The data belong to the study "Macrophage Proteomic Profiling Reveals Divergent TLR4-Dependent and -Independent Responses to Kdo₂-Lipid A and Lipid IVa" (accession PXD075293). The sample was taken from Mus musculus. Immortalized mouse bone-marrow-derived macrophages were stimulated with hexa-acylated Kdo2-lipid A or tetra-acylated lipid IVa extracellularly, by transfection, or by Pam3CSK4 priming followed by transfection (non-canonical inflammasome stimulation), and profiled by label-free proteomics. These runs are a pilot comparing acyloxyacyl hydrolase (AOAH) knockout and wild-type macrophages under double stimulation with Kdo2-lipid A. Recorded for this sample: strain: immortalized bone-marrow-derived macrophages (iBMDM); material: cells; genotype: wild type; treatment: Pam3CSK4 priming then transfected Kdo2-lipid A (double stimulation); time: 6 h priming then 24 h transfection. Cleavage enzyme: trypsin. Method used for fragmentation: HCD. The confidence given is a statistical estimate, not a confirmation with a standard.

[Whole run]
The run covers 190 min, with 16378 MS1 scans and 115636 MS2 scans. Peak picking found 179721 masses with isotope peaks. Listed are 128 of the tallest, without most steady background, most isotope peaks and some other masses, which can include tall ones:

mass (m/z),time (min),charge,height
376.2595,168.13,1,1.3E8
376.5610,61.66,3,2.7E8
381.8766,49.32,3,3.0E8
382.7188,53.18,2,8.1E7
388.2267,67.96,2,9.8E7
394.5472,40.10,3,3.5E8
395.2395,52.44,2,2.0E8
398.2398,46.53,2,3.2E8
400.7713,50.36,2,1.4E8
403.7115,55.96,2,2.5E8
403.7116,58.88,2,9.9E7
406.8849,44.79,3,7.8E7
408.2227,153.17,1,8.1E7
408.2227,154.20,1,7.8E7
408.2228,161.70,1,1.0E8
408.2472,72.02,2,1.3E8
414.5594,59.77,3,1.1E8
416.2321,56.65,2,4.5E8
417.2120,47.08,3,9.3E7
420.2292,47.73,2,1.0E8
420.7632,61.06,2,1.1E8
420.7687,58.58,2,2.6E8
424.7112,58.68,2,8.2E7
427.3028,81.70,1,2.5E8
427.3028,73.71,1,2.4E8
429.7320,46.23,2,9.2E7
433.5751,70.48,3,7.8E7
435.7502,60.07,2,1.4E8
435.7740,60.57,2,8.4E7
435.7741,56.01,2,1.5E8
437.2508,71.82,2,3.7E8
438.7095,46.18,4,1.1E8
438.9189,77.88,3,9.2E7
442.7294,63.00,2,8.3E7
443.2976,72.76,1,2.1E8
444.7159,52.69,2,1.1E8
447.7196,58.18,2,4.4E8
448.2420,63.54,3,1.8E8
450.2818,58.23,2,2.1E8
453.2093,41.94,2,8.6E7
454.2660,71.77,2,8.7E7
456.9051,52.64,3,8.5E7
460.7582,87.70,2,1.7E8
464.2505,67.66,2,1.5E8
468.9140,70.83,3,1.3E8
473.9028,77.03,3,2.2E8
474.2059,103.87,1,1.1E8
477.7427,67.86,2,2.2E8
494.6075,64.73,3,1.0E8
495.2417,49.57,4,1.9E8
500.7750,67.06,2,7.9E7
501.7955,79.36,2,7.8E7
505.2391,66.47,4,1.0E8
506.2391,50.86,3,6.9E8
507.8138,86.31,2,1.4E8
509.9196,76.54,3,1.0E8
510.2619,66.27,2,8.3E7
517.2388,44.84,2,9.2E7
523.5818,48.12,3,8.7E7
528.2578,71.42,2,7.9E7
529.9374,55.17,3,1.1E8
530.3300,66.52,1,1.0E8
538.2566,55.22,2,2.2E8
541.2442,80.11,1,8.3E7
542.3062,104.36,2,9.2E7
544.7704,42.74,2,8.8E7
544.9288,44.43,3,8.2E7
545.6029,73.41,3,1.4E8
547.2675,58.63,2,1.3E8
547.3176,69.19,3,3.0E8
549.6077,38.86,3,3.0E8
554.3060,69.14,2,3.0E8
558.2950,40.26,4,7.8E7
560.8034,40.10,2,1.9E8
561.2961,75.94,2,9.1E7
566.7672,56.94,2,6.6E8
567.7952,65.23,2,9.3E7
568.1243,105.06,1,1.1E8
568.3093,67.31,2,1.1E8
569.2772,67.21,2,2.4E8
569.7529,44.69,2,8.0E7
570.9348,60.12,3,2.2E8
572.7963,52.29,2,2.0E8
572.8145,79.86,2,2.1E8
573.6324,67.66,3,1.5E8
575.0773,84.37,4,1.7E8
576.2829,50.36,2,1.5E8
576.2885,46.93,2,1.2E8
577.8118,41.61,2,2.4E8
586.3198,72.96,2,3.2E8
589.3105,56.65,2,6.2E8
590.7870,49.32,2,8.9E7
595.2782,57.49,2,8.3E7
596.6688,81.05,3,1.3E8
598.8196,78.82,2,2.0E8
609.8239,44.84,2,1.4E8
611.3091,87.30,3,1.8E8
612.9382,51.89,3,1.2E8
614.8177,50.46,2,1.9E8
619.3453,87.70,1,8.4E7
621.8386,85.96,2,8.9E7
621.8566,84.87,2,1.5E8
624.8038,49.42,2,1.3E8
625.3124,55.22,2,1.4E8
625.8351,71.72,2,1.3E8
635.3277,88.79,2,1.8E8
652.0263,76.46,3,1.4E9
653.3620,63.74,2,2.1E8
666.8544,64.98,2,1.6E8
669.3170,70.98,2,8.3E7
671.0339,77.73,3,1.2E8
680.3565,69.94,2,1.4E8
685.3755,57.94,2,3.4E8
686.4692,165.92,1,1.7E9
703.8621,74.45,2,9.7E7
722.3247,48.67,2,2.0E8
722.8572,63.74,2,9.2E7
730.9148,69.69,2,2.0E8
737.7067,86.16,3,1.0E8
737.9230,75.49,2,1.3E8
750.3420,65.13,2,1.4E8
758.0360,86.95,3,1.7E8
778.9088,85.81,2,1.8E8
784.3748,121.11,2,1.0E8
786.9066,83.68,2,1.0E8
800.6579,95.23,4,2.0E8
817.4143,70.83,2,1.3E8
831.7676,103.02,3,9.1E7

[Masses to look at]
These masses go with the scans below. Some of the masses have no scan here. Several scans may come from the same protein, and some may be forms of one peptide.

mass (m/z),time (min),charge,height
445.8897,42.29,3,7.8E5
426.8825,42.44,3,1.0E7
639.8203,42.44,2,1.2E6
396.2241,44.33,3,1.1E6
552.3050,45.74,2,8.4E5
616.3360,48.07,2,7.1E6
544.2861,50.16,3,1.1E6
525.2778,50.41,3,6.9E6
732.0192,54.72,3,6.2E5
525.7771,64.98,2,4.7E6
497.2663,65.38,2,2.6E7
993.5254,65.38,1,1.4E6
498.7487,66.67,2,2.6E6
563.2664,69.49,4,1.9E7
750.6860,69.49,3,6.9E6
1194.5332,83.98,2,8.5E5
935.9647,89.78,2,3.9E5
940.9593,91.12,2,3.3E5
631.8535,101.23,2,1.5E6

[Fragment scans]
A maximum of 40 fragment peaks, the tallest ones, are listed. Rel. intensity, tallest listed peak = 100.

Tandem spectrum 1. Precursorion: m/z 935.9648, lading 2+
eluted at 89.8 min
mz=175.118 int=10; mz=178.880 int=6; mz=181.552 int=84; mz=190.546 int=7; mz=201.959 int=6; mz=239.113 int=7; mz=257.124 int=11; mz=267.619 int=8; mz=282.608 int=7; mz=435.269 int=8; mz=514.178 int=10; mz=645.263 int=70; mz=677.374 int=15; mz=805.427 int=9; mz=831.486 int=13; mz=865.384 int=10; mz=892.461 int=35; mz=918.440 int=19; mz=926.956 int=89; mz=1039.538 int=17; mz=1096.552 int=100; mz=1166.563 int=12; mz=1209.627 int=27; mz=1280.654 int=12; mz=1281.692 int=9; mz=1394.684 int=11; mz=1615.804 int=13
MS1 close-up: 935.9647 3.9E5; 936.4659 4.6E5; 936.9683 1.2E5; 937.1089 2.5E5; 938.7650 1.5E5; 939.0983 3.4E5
Assignments: y1 175.118, b2-H2O 239.113, b2 257.124, y3 435.269, b6-NH3 645.263, y6 677.374, y7 805.427, y8 892.461, p-H2O²⁺ 926.956, y9 1039.538, y10 1096.552, y11 1209.627, y12 1280.654
First choice: QQGYNAIGFSQGGQFLR
Confidence: confident
Protein: Palmitoyl-protein thioesterase 1 (Ppt1, O88531)

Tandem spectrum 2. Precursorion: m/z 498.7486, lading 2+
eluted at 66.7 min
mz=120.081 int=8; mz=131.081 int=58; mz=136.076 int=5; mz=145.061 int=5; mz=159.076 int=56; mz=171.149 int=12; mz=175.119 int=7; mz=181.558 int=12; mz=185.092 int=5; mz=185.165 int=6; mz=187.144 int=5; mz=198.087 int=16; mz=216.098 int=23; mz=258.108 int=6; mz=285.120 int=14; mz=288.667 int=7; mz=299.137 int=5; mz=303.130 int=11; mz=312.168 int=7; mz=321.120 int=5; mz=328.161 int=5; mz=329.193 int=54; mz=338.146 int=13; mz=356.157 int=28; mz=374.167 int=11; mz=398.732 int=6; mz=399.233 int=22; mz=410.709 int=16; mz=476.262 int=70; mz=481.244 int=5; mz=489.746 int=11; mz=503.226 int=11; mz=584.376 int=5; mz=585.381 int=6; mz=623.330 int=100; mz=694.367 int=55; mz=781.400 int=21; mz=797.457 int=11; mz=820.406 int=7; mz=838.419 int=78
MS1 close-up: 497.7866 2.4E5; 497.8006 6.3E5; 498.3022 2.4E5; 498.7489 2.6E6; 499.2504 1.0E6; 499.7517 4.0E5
Assignments: imm F 120.081, a2 131.081, int. GS 145.061, b2 159.076, y1 175.119, b3-H2O 198.087, b3 216.098, b4-H2O 285.120, b4 303.130, y5²⁺ 312.168, y3 329.193, b5-H2O 356.157, b5 374.167, y8-H2O²⁺ 410.709, y4 476.262, p-H2O²⁺ 489.746, b6-H2O 503.226, y5 623.330, y6 694.367, y7 781.400, y8-H2O 820.406, y8 838.419
First choice: SAGSAFFPGR
Confidence: confident
Protein: Phenylalanine--tRNA ligase beta subunit (Farsb, Q9WUA2)

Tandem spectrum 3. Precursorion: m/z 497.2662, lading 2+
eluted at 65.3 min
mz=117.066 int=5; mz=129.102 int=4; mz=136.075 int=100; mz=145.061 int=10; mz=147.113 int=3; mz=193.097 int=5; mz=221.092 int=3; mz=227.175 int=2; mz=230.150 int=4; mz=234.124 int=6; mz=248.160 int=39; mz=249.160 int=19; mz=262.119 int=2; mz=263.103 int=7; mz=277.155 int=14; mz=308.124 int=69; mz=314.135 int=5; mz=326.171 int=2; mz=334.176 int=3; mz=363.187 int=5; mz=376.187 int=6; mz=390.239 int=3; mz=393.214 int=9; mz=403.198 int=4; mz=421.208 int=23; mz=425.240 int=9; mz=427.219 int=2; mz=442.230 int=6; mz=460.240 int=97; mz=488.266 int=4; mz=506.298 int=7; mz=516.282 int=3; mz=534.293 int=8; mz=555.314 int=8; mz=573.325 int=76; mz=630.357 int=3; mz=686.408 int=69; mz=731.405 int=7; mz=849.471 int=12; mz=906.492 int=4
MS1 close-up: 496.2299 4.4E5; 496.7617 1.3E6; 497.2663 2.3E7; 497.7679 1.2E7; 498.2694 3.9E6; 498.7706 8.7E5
Assignments: a2 117.066, y1-H2O 129.102, imm Y 136.075, b2 145.061, y1 147.113, int. GY-CO 193.097, int. GY 221.092, int. LL 227.175, y2-H2O 230.150, y2 248.160, int. YL-CO 249.160, int. YL 277.155, b3 308.124, int. PDT 314.135, int. LPD 326.171, int. GYL 334.176, y3 363.187, int. YLL 390.239, a4 393.214, b4-H2O 403.198, b4 421.208, y7²⁺ 425.240, int. LPDT 427.219, y4-H2O 442.230, y4 460.240, a5 506.298, b5-H2O 516.282, b5 534.293, y5-H2O 555.314, y5 573.325, y6 686.408, y7 849.471, y8 906.492
First choice: SGYLLPDTK
Confidence: confident
Protein: Endoplasmin (Hsp90b1, P08113)

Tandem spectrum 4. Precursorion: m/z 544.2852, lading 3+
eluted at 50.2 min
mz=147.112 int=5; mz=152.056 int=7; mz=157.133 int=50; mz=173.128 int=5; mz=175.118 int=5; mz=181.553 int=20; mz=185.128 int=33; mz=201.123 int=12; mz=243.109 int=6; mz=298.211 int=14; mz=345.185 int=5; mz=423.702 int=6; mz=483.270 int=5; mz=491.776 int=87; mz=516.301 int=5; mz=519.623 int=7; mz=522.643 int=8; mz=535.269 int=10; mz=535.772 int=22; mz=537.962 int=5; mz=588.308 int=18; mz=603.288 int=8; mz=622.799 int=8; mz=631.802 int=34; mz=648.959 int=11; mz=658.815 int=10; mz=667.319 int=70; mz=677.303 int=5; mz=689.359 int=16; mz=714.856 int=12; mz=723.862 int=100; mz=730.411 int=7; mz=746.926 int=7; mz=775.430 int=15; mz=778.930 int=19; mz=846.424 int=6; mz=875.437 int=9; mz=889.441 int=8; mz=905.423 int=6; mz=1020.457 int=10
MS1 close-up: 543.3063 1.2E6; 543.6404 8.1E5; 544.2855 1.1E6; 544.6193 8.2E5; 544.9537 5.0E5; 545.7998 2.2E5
Assignments: a2 157.133, y1 175.118, b2 185.128, b3 298.211, y6²⁺ 345.185, y5 588.308, y10²⁺ 603.288, y11-H2O²⁺ 622.799, y11²⁺ 631.802, y12²⁺ 667.319, y6 689.359, y13-H2O²⁺ 714.856, y13²⁺ 723.862, y8 905.423, y9 1020.457
First choice: ALLAGK[Carbamidomethyl]DSETGENIR
Confidence: probable
Protein: Stress-70 protein, mitochondrial (Hspa9, P38647)

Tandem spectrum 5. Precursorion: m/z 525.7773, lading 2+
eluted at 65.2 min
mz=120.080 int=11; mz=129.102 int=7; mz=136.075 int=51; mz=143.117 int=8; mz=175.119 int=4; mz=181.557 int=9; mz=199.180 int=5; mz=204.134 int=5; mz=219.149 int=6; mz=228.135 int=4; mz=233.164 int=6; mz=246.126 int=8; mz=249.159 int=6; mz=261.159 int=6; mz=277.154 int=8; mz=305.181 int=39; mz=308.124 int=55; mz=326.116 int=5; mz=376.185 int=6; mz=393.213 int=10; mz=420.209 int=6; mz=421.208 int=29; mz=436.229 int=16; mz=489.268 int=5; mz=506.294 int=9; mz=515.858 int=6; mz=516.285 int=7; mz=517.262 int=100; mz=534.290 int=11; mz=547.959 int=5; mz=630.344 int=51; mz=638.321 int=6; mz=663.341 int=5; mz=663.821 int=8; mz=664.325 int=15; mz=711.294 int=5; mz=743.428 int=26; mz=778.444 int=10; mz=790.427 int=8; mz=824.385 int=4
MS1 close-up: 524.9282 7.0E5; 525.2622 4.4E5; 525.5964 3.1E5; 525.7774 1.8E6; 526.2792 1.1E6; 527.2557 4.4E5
Assignments: none
First choice: no confident match

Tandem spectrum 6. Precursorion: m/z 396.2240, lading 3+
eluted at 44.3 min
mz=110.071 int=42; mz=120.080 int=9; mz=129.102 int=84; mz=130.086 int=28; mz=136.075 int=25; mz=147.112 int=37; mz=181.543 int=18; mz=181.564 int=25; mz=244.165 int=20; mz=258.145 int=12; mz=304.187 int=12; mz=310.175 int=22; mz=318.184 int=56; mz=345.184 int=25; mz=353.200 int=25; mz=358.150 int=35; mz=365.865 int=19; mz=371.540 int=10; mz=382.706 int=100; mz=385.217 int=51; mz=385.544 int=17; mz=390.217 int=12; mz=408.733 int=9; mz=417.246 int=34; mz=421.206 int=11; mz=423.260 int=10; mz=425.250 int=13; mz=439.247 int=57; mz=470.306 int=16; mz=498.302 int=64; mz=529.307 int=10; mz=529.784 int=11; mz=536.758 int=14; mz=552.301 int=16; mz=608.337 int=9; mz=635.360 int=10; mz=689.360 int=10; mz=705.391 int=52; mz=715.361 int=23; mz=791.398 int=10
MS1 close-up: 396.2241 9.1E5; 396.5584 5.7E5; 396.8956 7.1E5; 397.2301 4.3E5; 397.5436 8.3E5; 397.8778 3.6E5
Assignments: imm H 110.071, y1-H2O 129.102, y1-NH3 130.086, imm Y 136.075, y1 147.112, y2 310.175, b5²⁺ 318.184, y5²⁺ 345.184, b6²⁺ 382.706, b3 385.217, p-H2O³⁺ 390.217, y3 423.260, b7²⁺ 439.247, a4 470.306, b4 498.302, y4 552.301, b5 635.360, y5 689.360
First choice: REVLHELYK
Confidence: confident
Protein: V-type proton ATPase subunit C 1 (Atp6v1c1, Q9Z1G3)

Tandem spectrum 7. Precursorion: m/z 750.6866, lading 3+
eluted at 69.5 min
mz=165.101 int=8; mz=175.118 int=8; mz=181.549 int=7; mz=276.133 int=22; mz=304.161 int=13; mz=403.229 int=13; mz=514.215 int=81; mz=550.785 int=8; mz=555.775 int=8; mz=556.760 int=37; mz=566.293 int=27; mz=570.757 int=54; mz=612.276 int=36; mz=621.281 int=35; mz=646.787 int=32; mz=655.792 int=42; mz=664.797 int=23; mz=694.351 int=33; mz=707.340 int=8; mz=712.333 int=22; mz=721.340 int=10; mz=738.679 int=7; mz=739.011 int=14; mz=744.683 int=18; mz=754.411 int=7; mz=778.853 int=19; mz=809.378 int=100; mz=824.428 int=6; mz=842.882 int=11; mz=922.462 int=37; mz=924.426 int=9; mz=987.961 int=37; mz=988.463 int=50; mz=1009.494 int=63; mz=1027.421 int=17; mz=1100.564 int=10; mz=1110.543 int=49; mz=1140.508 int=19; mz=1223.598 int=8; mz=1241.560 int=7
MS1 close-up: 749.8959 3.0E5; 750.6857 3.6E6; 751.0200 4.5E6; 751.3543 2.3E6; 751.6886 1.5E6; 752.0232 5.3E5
Assignments: y1 175.118, b2 276.133, y2 304.161, y3 403.229, b9²⁺ 514.215, y9²⁺ 555.775, y4 566.293, b10²⁺ 570.757, b11-H2O²⁺ 612.276, b11²⁺ 621.281, b12-H2O²⁺ 655.792, b12²⁺ 664.797, y5 694.351, b13-H2O²⁺ 712.333, b13²⁺ 721.340, p-H2O³⁺ 744.683, b14²⁺ 778.853, y6 809.378, b15²⁺ 842.882, y7 922.462, y17²⁺ 987.961, y17²⁺ 13C 988.463, y8 1009.494, b9 1027.421, y9 1110.543, b10 1140.508, b11 1241.560
First choice: FQSSHHSTDITSLDQYVER
Confidence: confident
Protein: Endoplasmin (Hsp90b1, P08113)

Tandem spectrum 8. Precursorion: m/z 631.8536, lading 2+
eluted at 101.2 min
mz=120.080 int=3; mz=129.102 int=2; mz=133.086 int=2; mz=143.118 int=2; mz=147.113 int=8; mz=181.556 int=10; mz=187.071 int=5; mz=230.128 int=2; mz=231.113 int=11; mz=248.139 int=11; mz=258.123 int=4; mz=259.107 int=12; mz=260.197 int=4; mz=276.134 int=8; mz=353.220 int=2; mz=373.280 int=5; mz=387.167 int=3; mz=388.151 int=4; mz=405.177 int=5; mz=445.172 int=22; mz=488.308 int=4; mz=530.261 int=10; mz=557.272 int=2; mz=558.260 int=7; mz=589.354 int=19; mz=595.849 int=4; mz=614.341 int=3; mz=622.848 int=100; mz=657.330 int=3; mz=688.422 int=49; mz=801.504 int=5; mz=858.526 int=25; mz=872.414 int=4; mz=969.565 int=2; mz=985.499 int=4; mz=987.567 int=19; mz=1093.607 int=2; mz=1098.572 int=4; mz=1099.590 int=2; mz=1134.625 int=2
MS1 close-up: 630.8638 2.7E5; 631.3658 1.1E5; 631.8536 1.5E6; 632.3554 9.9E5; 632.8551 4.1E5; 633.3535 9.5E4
Assignments: imm F 120.080, y1-H2O 129.102, y1 147.113, int. EG 187.071, a2 248.139, b2-H2O 258.123, b2-NH3 259.107, y2 260.197, b2 276.134, y3 373.280, b3-H2O 387.167, b3-NH3 388.151, b3 405.177, b4-NH3 445.172, y4 488.308, b5-H2O 557.272, b5-NH3 558.260, y5 589.354, p-H2O²⁺ 622.848, b6-NH3 657.330, y6 688.422, y7 801.504, y8 858.526, b8-H2O 872.414, y9-H2O 969.565, b9-H2O 985.499, y9 987.567, b10-H2O 1098.572, y10 1134.625
First choice: QFEGIVTDLIK
Confidence: confident
Protein: Stress-70 protein, mitochondrial (Hspa9, P38647)

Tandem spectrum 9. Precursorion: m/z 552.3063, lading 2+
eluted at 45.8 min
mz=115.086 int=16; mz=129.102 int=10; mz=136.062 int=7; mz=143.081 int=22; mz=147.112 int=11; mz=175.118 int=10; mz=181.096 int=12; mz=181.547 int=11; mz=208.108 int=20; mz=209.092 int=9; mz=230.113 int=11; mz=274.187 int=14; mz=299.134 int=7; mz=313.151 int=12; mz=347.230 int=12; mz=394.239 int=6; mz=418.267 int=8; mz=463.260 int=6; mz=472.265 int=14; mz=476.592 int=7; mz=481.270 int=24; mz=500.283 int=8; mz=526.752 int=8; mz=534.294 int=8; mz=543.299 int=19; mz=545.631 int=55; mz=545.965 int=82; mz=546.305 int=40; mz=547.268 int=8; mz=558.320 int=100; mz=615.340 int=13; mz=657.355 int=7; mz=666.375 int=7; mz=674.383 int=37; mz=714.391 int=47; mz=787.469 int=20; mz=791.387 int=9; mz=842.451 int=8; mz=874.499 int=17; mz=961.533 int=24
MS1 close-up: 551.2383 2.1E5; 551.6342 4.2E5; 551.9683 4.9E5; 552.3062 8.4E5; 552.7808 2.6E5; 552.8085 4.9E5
Assignments: a2 115.086, y1-H2O 129.102, b2 143.081, y1 147.112, b3 230.113, b4-H2O 299.134, y3 347.230, y7²⁺ 394.239, y4 418.267, y9-H2O²⁺ 472.265, y9²⁺ 481.270, p-H2O²⁺ 543.299, y6-NH3 657.355, y6 674.383, y7 787.469, y8 874.499, y9 961.533
First choice: AASSLQQASLK
Confidence: confident
Protein: Stress-70 protein, mitochondrial (Hspa9, P38647)

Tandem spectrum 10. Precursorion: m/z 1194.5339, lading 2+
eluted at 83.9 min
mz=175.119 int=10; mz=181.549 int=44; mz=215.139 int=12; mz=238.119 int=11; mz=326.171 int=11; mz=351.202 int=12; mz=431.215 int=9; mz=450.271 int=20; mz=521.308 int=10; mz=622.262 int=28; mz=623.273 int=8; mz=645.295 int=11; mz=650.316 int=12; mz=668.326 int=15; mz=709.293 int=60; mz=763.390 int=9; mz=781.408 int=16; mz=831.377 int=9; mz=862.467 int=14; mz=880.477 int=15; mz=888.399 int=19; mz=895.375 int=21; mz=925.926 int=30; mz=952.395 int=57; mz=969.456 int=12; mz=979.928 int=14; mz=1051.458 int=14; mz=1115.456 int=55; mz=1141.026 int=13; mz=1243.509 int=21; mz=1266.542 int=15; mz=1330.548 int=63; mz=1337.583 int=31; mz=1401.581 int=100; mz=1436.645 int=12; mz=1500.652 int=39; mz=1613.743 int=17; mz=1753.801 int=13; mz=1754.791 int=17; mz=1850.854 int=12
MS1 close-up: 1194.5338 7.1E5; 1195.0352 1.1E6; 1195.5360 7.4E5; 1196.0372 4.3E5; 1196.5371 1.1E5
Assignments: y1 175.119, b2 215.139, b3-H2O 326.171, b4 431.215, y5 622.262, y6-CH4SO 645.295, y6 709.293, y7-CH4SO 831.377, y8-CH4SO 888.399, y7 895.375, y8 952.395, y9-CH4SO 1051.458, y9 1115.456, y10 1243.509, y11-CH4SO 1266.542, y11 1330.548, y12-CH4SO 1337.583, y12 1401.581, y13-CH4SO 1436.645, y13 1500.652, y14 1613.743
First choice: LTESP[Oxidation]C[Carbamidomethyl]ALVASQYGWSGNM[Oxidation]ER
Confidence: likely
Protein: Endoplasmin (Hsp90b1, P08113), if the peptide is right

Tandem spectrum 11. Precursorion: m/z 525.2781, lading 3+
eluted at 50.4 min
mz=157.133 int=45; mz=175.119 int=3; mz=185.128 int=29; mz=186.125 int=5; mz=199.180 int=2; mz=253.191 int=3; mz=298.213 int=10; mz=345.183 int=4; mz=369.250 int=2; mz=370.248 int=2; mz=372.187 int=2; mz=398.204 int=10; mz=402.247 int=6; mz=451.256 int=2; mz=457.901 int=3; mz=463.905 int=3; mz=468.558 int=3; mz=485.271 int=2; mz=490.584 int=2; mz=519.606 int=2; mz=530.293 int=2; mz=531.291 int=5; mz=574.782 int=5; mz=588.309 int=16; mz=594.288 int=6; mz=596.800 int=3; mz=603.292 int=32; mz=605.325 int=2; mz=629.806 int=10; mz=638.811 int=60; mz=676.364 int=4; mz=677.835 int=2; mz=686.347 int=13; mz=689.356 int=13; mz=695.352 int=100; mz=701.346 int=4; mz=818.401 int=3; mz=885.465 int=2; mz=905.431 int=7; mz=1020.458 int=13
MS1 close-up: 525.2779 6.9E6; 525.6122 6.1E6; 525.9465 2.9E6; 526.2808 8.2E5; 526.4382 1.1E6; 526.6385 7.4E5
Against scan 4, the neutral mass is about 57.02 Da lighter. Shared peaks include that scan's b2, b3, y1, y5, y6, y6²⁺, y8 and y9. Moved by the same mass, divided by the ion's charge: scan 4's y10²⁺ to 574.782, y11²⁺ to 603.292, y12²⁺ to 638.811, y13²⁺ to 695.352.
Assignments: a2 157.133, y1 175.119, b2 185.128, int. GK 186.125, b3 298.213, y6²⁺ 345.183, b4 369.250, int. LAGK 370.248, int. AGKD 372.187, y3 402.247, y13³⁺ 463.905, p-NH3³⁺ 519.606, y4 531.291, y10²⁺ 574.782, y5 588.309, y11-H2O²⁺ 594.288, y11²⁺ 603.292, y12-H2O²⁺ 629.806, y12²⁺ 638.811, y13-H2O²⁺ 686.347, y6 689.356, y13²⁺ 695.352, y7 818.401, b9 885.465, y8 905.431, y9 1020.458
First choice: ALLAGKDSETGENIR
Confidence: confident
Protein: Stress-70 protein, mitochondrial (Hspa9, P38647)

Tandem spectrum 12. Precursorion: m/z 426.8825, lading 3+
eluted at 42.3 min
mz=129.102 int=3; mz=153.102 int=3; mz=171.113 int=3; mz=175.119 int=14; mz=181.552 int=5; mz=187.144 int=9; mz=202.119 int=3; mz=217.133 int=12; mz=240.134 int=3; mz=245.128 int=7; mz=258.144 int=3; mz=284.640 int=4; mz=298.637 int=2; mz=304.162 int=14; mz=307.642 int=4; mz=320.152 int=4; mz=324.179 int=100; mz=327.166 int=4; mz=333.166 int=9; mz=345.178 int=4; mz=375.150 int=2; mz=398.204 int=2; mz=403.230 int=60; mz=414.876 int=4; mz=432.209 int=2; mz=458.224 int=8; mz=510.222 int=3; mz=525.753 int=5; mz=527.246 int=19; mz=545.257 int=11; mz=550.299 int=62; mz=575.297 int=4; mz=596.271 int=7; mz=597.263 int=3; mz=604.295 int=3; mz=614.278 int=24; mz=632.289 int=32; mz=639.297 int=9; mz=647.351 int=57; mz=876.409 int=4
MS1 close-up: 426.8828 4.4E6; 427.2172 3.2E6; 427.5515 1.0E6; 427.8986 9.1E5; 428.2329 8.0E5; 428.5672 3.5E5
Assignments: y1 175.119, y3²⁺ 202.119, int. PF-CO 217.133, b2-H2O 240.134, int. PF 245.128, b2 258.144, y2 304.162, b6-H2O²⁺ 307.642, y5²⁺ 324.179, int. AESS 375.150, y3 403.230, b4 458.224, b5-H2O 527.246, b5 545.257, y4 550.299, a6 604.295, b6-H2O 614.278, b6 632.289, y5 647.351, b8 876.409
First choice: KEAESSPFVER
Confidence: confident
Protein: Endoplasmin (Hsp90b1, P08113)

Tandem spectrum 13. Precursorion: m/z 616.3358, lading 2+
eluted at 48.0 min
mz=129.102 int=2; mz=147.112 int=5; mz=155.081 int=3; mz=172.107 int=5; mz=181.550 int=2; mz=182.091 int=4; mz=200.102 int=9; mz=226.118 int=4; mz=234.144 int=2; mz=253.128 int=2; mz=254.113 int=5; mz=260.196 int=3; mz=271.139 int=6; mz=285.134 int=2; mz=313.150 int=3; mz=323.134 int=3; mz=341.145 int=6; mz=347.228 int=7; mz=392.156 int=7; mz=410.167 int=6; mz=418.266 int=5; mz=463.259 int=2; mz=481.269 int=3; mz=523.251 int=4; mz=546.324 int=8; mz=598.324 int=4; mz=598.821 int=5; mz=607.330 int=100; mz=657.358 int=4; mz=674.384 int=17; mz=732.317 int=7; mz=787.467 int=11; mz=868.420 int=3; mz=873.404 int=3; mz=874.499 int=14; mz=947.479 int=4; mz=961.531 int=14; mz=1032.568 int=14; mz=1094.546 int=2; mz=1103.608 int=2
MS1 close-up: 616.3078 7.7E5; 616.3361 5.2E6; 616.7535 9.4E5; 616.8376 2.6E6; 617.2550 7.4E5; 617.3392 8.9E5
Relative to scan 9, this peptide measures about 128.06 Da heavier. Shared peaks include scan 9's y1, y3, y4, y6, y7, y8, y9 and y9²⁺. Moved by the same mass: that scan's b2 to 271.139 (b3 here).
Assignments: y1-H2O 129.102, y1 147.112, a2 172.107, b2-H2O 182.091, b2 200.102, b3-H2O 253.128, b3-NH3 254.113, y2 260.196, b3 271.139, b4-NH3 341.145, y3 347.228, y4 418.266, y9²⁺ 481.269, y5 546.324, p-H2O²⁺ 607.330, y6-NH3 657.358, y6 674.384, y7 787.467, b9-NH3 868.420, y8 874.499, y9 961.531, y10 1032.568, y11 1103.608
First choice: QAASSLQQASLK
Confidence: confident
Protein: Stress-70 protein, mitochondrial (Hspa9, P38647)

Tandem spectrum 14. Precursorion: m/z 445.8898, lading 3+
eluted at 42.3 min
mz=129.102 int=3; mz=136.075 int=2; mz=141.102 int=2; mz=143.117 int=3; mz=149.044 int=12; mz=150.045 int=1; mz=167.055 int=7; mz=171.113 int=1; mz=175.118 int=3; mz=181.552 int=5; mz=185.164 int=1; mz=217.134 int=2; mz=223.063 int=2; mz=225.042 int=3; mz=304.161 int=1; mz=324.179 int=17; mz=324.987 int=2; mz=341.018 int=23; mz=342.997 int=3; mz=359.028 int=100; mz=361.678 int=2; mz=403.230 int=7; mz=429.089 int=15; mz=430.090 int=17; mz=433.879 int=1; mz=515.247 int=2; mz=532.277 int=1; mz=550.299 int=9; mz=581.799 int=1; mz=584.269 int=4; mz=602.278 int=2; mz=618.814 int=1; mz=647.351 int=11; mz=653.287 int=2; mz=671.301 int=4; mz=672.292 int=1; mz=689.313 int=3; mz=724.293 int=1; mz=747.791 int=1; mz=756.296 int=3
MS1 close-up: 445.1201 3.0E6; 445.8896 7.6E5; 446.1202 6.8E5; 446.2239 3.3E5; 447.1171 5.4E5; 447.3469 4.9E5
Assignments: y1 175.118, y2 304.161, y5²⁺ 324.179, y3 403.230, b4 515.247, y4 550.299, b5-H2O 584.269, b5 602.278, y5 647.351, b6-H2O 671.301, b6 689.313
First choice: KE[Carbamidomethyl]AESSPFVER
Confidence: unlikely
Alternatives: KEAE[Carbamidomethyl]SSPFVER [unlikely]; [Carbamidomethyl]-KEAESSPFVER [unlikely]; K[Carbamidomethyl]EAESSPFVER [unlikely]
Same sequence; the site is what is uncertain.
Protein: Endoplasmin (Hsp90b1, P08113), if the peptide is right

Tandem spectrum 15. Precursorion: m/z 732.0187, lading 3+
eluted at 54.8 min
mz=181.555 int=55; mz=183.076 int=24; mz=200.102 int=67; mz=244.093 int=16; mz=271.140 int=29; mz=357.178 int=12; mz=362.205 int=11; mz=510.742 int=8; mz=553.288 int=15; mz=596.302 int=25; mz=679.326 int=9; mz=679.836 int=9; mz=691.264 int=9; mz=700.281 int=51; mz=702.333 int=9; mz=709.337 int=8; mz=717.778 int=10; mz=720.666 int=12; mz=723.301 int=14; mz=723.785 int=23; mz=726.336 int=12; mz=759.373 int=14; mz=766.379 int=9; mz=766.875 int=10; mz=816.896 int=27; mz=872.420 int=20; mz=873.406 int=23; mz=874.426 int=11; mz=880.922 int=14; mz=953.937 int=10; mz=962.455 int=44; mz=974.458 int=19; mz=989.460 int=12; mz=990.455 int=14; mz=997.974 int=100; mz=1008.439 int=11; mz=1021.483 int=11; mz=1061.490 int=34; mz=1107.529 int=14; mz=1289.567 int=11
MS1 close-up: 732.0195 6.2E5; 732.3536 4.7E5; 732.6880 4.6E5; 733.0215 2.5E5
Assignments: b2-NH3 183.076, b2 200.102, b3 271.140, y3 362.205, b9²⁺ 510.742, y5 596.302, b13-H2O²⁺ 709.337, p-NH3³⁺ 726.336, y6 759.373, y13²⁺ 766.379, y13²⁺ 13C 766.875, y14²⁺ 816.896, y15-NH3²⁺ 872.420, y7 873.406, y15²⁺ 880.922, y16-NH3²⁺ 953.937, y16²⁺ 962.455, y8 974.458, y17-NH3²⁺ 989.460, y17²⁺ 997.974, y9 1061.490
First choice: AQAYQTGK[Carbamidomethyl]DISTNYYASQK
Confidence: possible
Alternatives: AQAYQTGKD[Carbamidomethyl]ISTNYYASQK [unlikely]
Same sequence; the site is what is uncertain.
Protein: Endoplasmin (Hsp90b1, P08113), if the peptide is right

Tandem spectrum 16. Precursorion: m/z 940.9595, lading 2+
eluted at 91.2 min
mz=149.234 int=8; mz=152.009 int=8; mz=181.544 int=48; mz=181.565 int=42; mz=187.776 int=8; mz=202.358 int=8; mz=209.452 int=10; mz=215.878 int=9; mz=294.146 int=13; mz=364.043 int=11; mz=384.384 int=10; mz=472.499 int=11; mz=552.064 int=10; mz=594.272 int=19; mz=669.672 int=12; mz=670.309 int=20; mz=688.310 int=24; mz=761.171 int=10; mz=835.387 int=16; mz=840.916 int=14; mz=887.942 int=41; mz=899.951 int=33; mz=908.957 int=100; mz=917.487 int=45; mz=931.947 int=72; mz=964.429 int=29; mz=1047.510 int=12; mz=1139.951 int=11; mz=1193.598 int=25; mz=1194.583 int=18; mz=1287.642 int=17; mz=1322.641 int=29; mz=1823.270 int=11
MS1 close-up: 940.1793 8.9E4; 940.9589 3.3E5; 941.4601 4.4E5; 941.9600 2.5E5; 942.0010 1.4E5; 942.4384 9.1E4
Assignments: y2 294.146, y4 594.272, b6-H2O 670.309, b6 688.310, b7 835.387, y13²⁺ 840.916, p-CH4SO²⁺ 908.957, y7 917.487, p-H2O²⁺ 931.947, b8 964.429, y9 1193.598, b11 1287.642, y10 1322.641
First choice: EATEKEFEPLLNWM[Oxidation]K
Confidence: confident
Protein: Endoplasmin (Hsp90b1, P08113)

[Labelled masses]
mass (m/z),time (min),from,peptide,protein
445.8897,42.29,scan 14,KE[Carbamidomethyl]AESSPFVER (only a guess),"Hsp90b1, if the peptide is right"
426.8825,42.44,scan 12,KEAESSPFVER,Hsp90b1
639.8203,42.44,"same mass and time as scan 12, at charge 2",KEAESSPFVER,Hsp90b1
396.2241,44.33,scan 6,REVLHELYK,Atp6v1c1
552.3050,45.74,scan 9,AASSLQQASLK,Hspa9
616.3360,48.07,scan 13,QAASSLQQASLK,Hspa9
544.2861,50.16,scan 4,ALLAGK[Carbamidomethyl]DSETGENIR,Hspa9
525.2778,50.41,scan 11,ALLAGKDSETGENIR,Hspa9
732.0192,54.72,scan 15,AQAYQTGK[Carbamidomethyl]DISTNYYASQK (uncertain),"Hsp90b1, if the peptide is right"
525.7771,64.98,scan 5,no label,-
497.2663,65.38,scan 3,SGYLLPDTK,Hsp90b1
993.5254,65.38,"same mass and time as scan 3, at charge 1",SGYLLPDTK,Hsp90b1
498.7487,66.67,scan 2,SAGSAFFPGR,Farsb
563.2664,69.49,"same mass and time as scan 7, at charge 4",FQSSHHSTDITSLDQYVER,Hsp90b1
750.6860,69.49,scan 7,FQSSHHSTDITSLDQYVER,Hsp90b1
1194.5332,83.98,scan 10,LTESP[Oxidation]C[Carbamidomethyl]ALVASQYGWSGNM[Oxidation]ER (uncertain),"Hsp90b1, if the peptide is right"
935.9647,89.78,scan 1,QQGYNAIGFSQGGQFLR,Ppt1
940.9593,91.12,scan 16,EATEKEFEPLLNWM[Oxidation]K,Hsp90b1
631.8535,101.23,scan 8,QFEGIVTDLIK,Hspa9

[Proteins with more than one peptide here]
- Scans 3, 7, 12 and 16: 4 peptides of Endoplasmin (Hsp90b1, P08113). These scans cover residues 512-530, 547-557, 609-623 and 725-733 of its 802 residues. Scans 10, 14 and 15 may belong here too.
- Scans 4, 8, 9, 11 and 13: 4 peptides of Stress-70 protein, mitochondrial (Hspa9, P38647). These scans cover residues 350-360 and 620-646 of its 679 residues.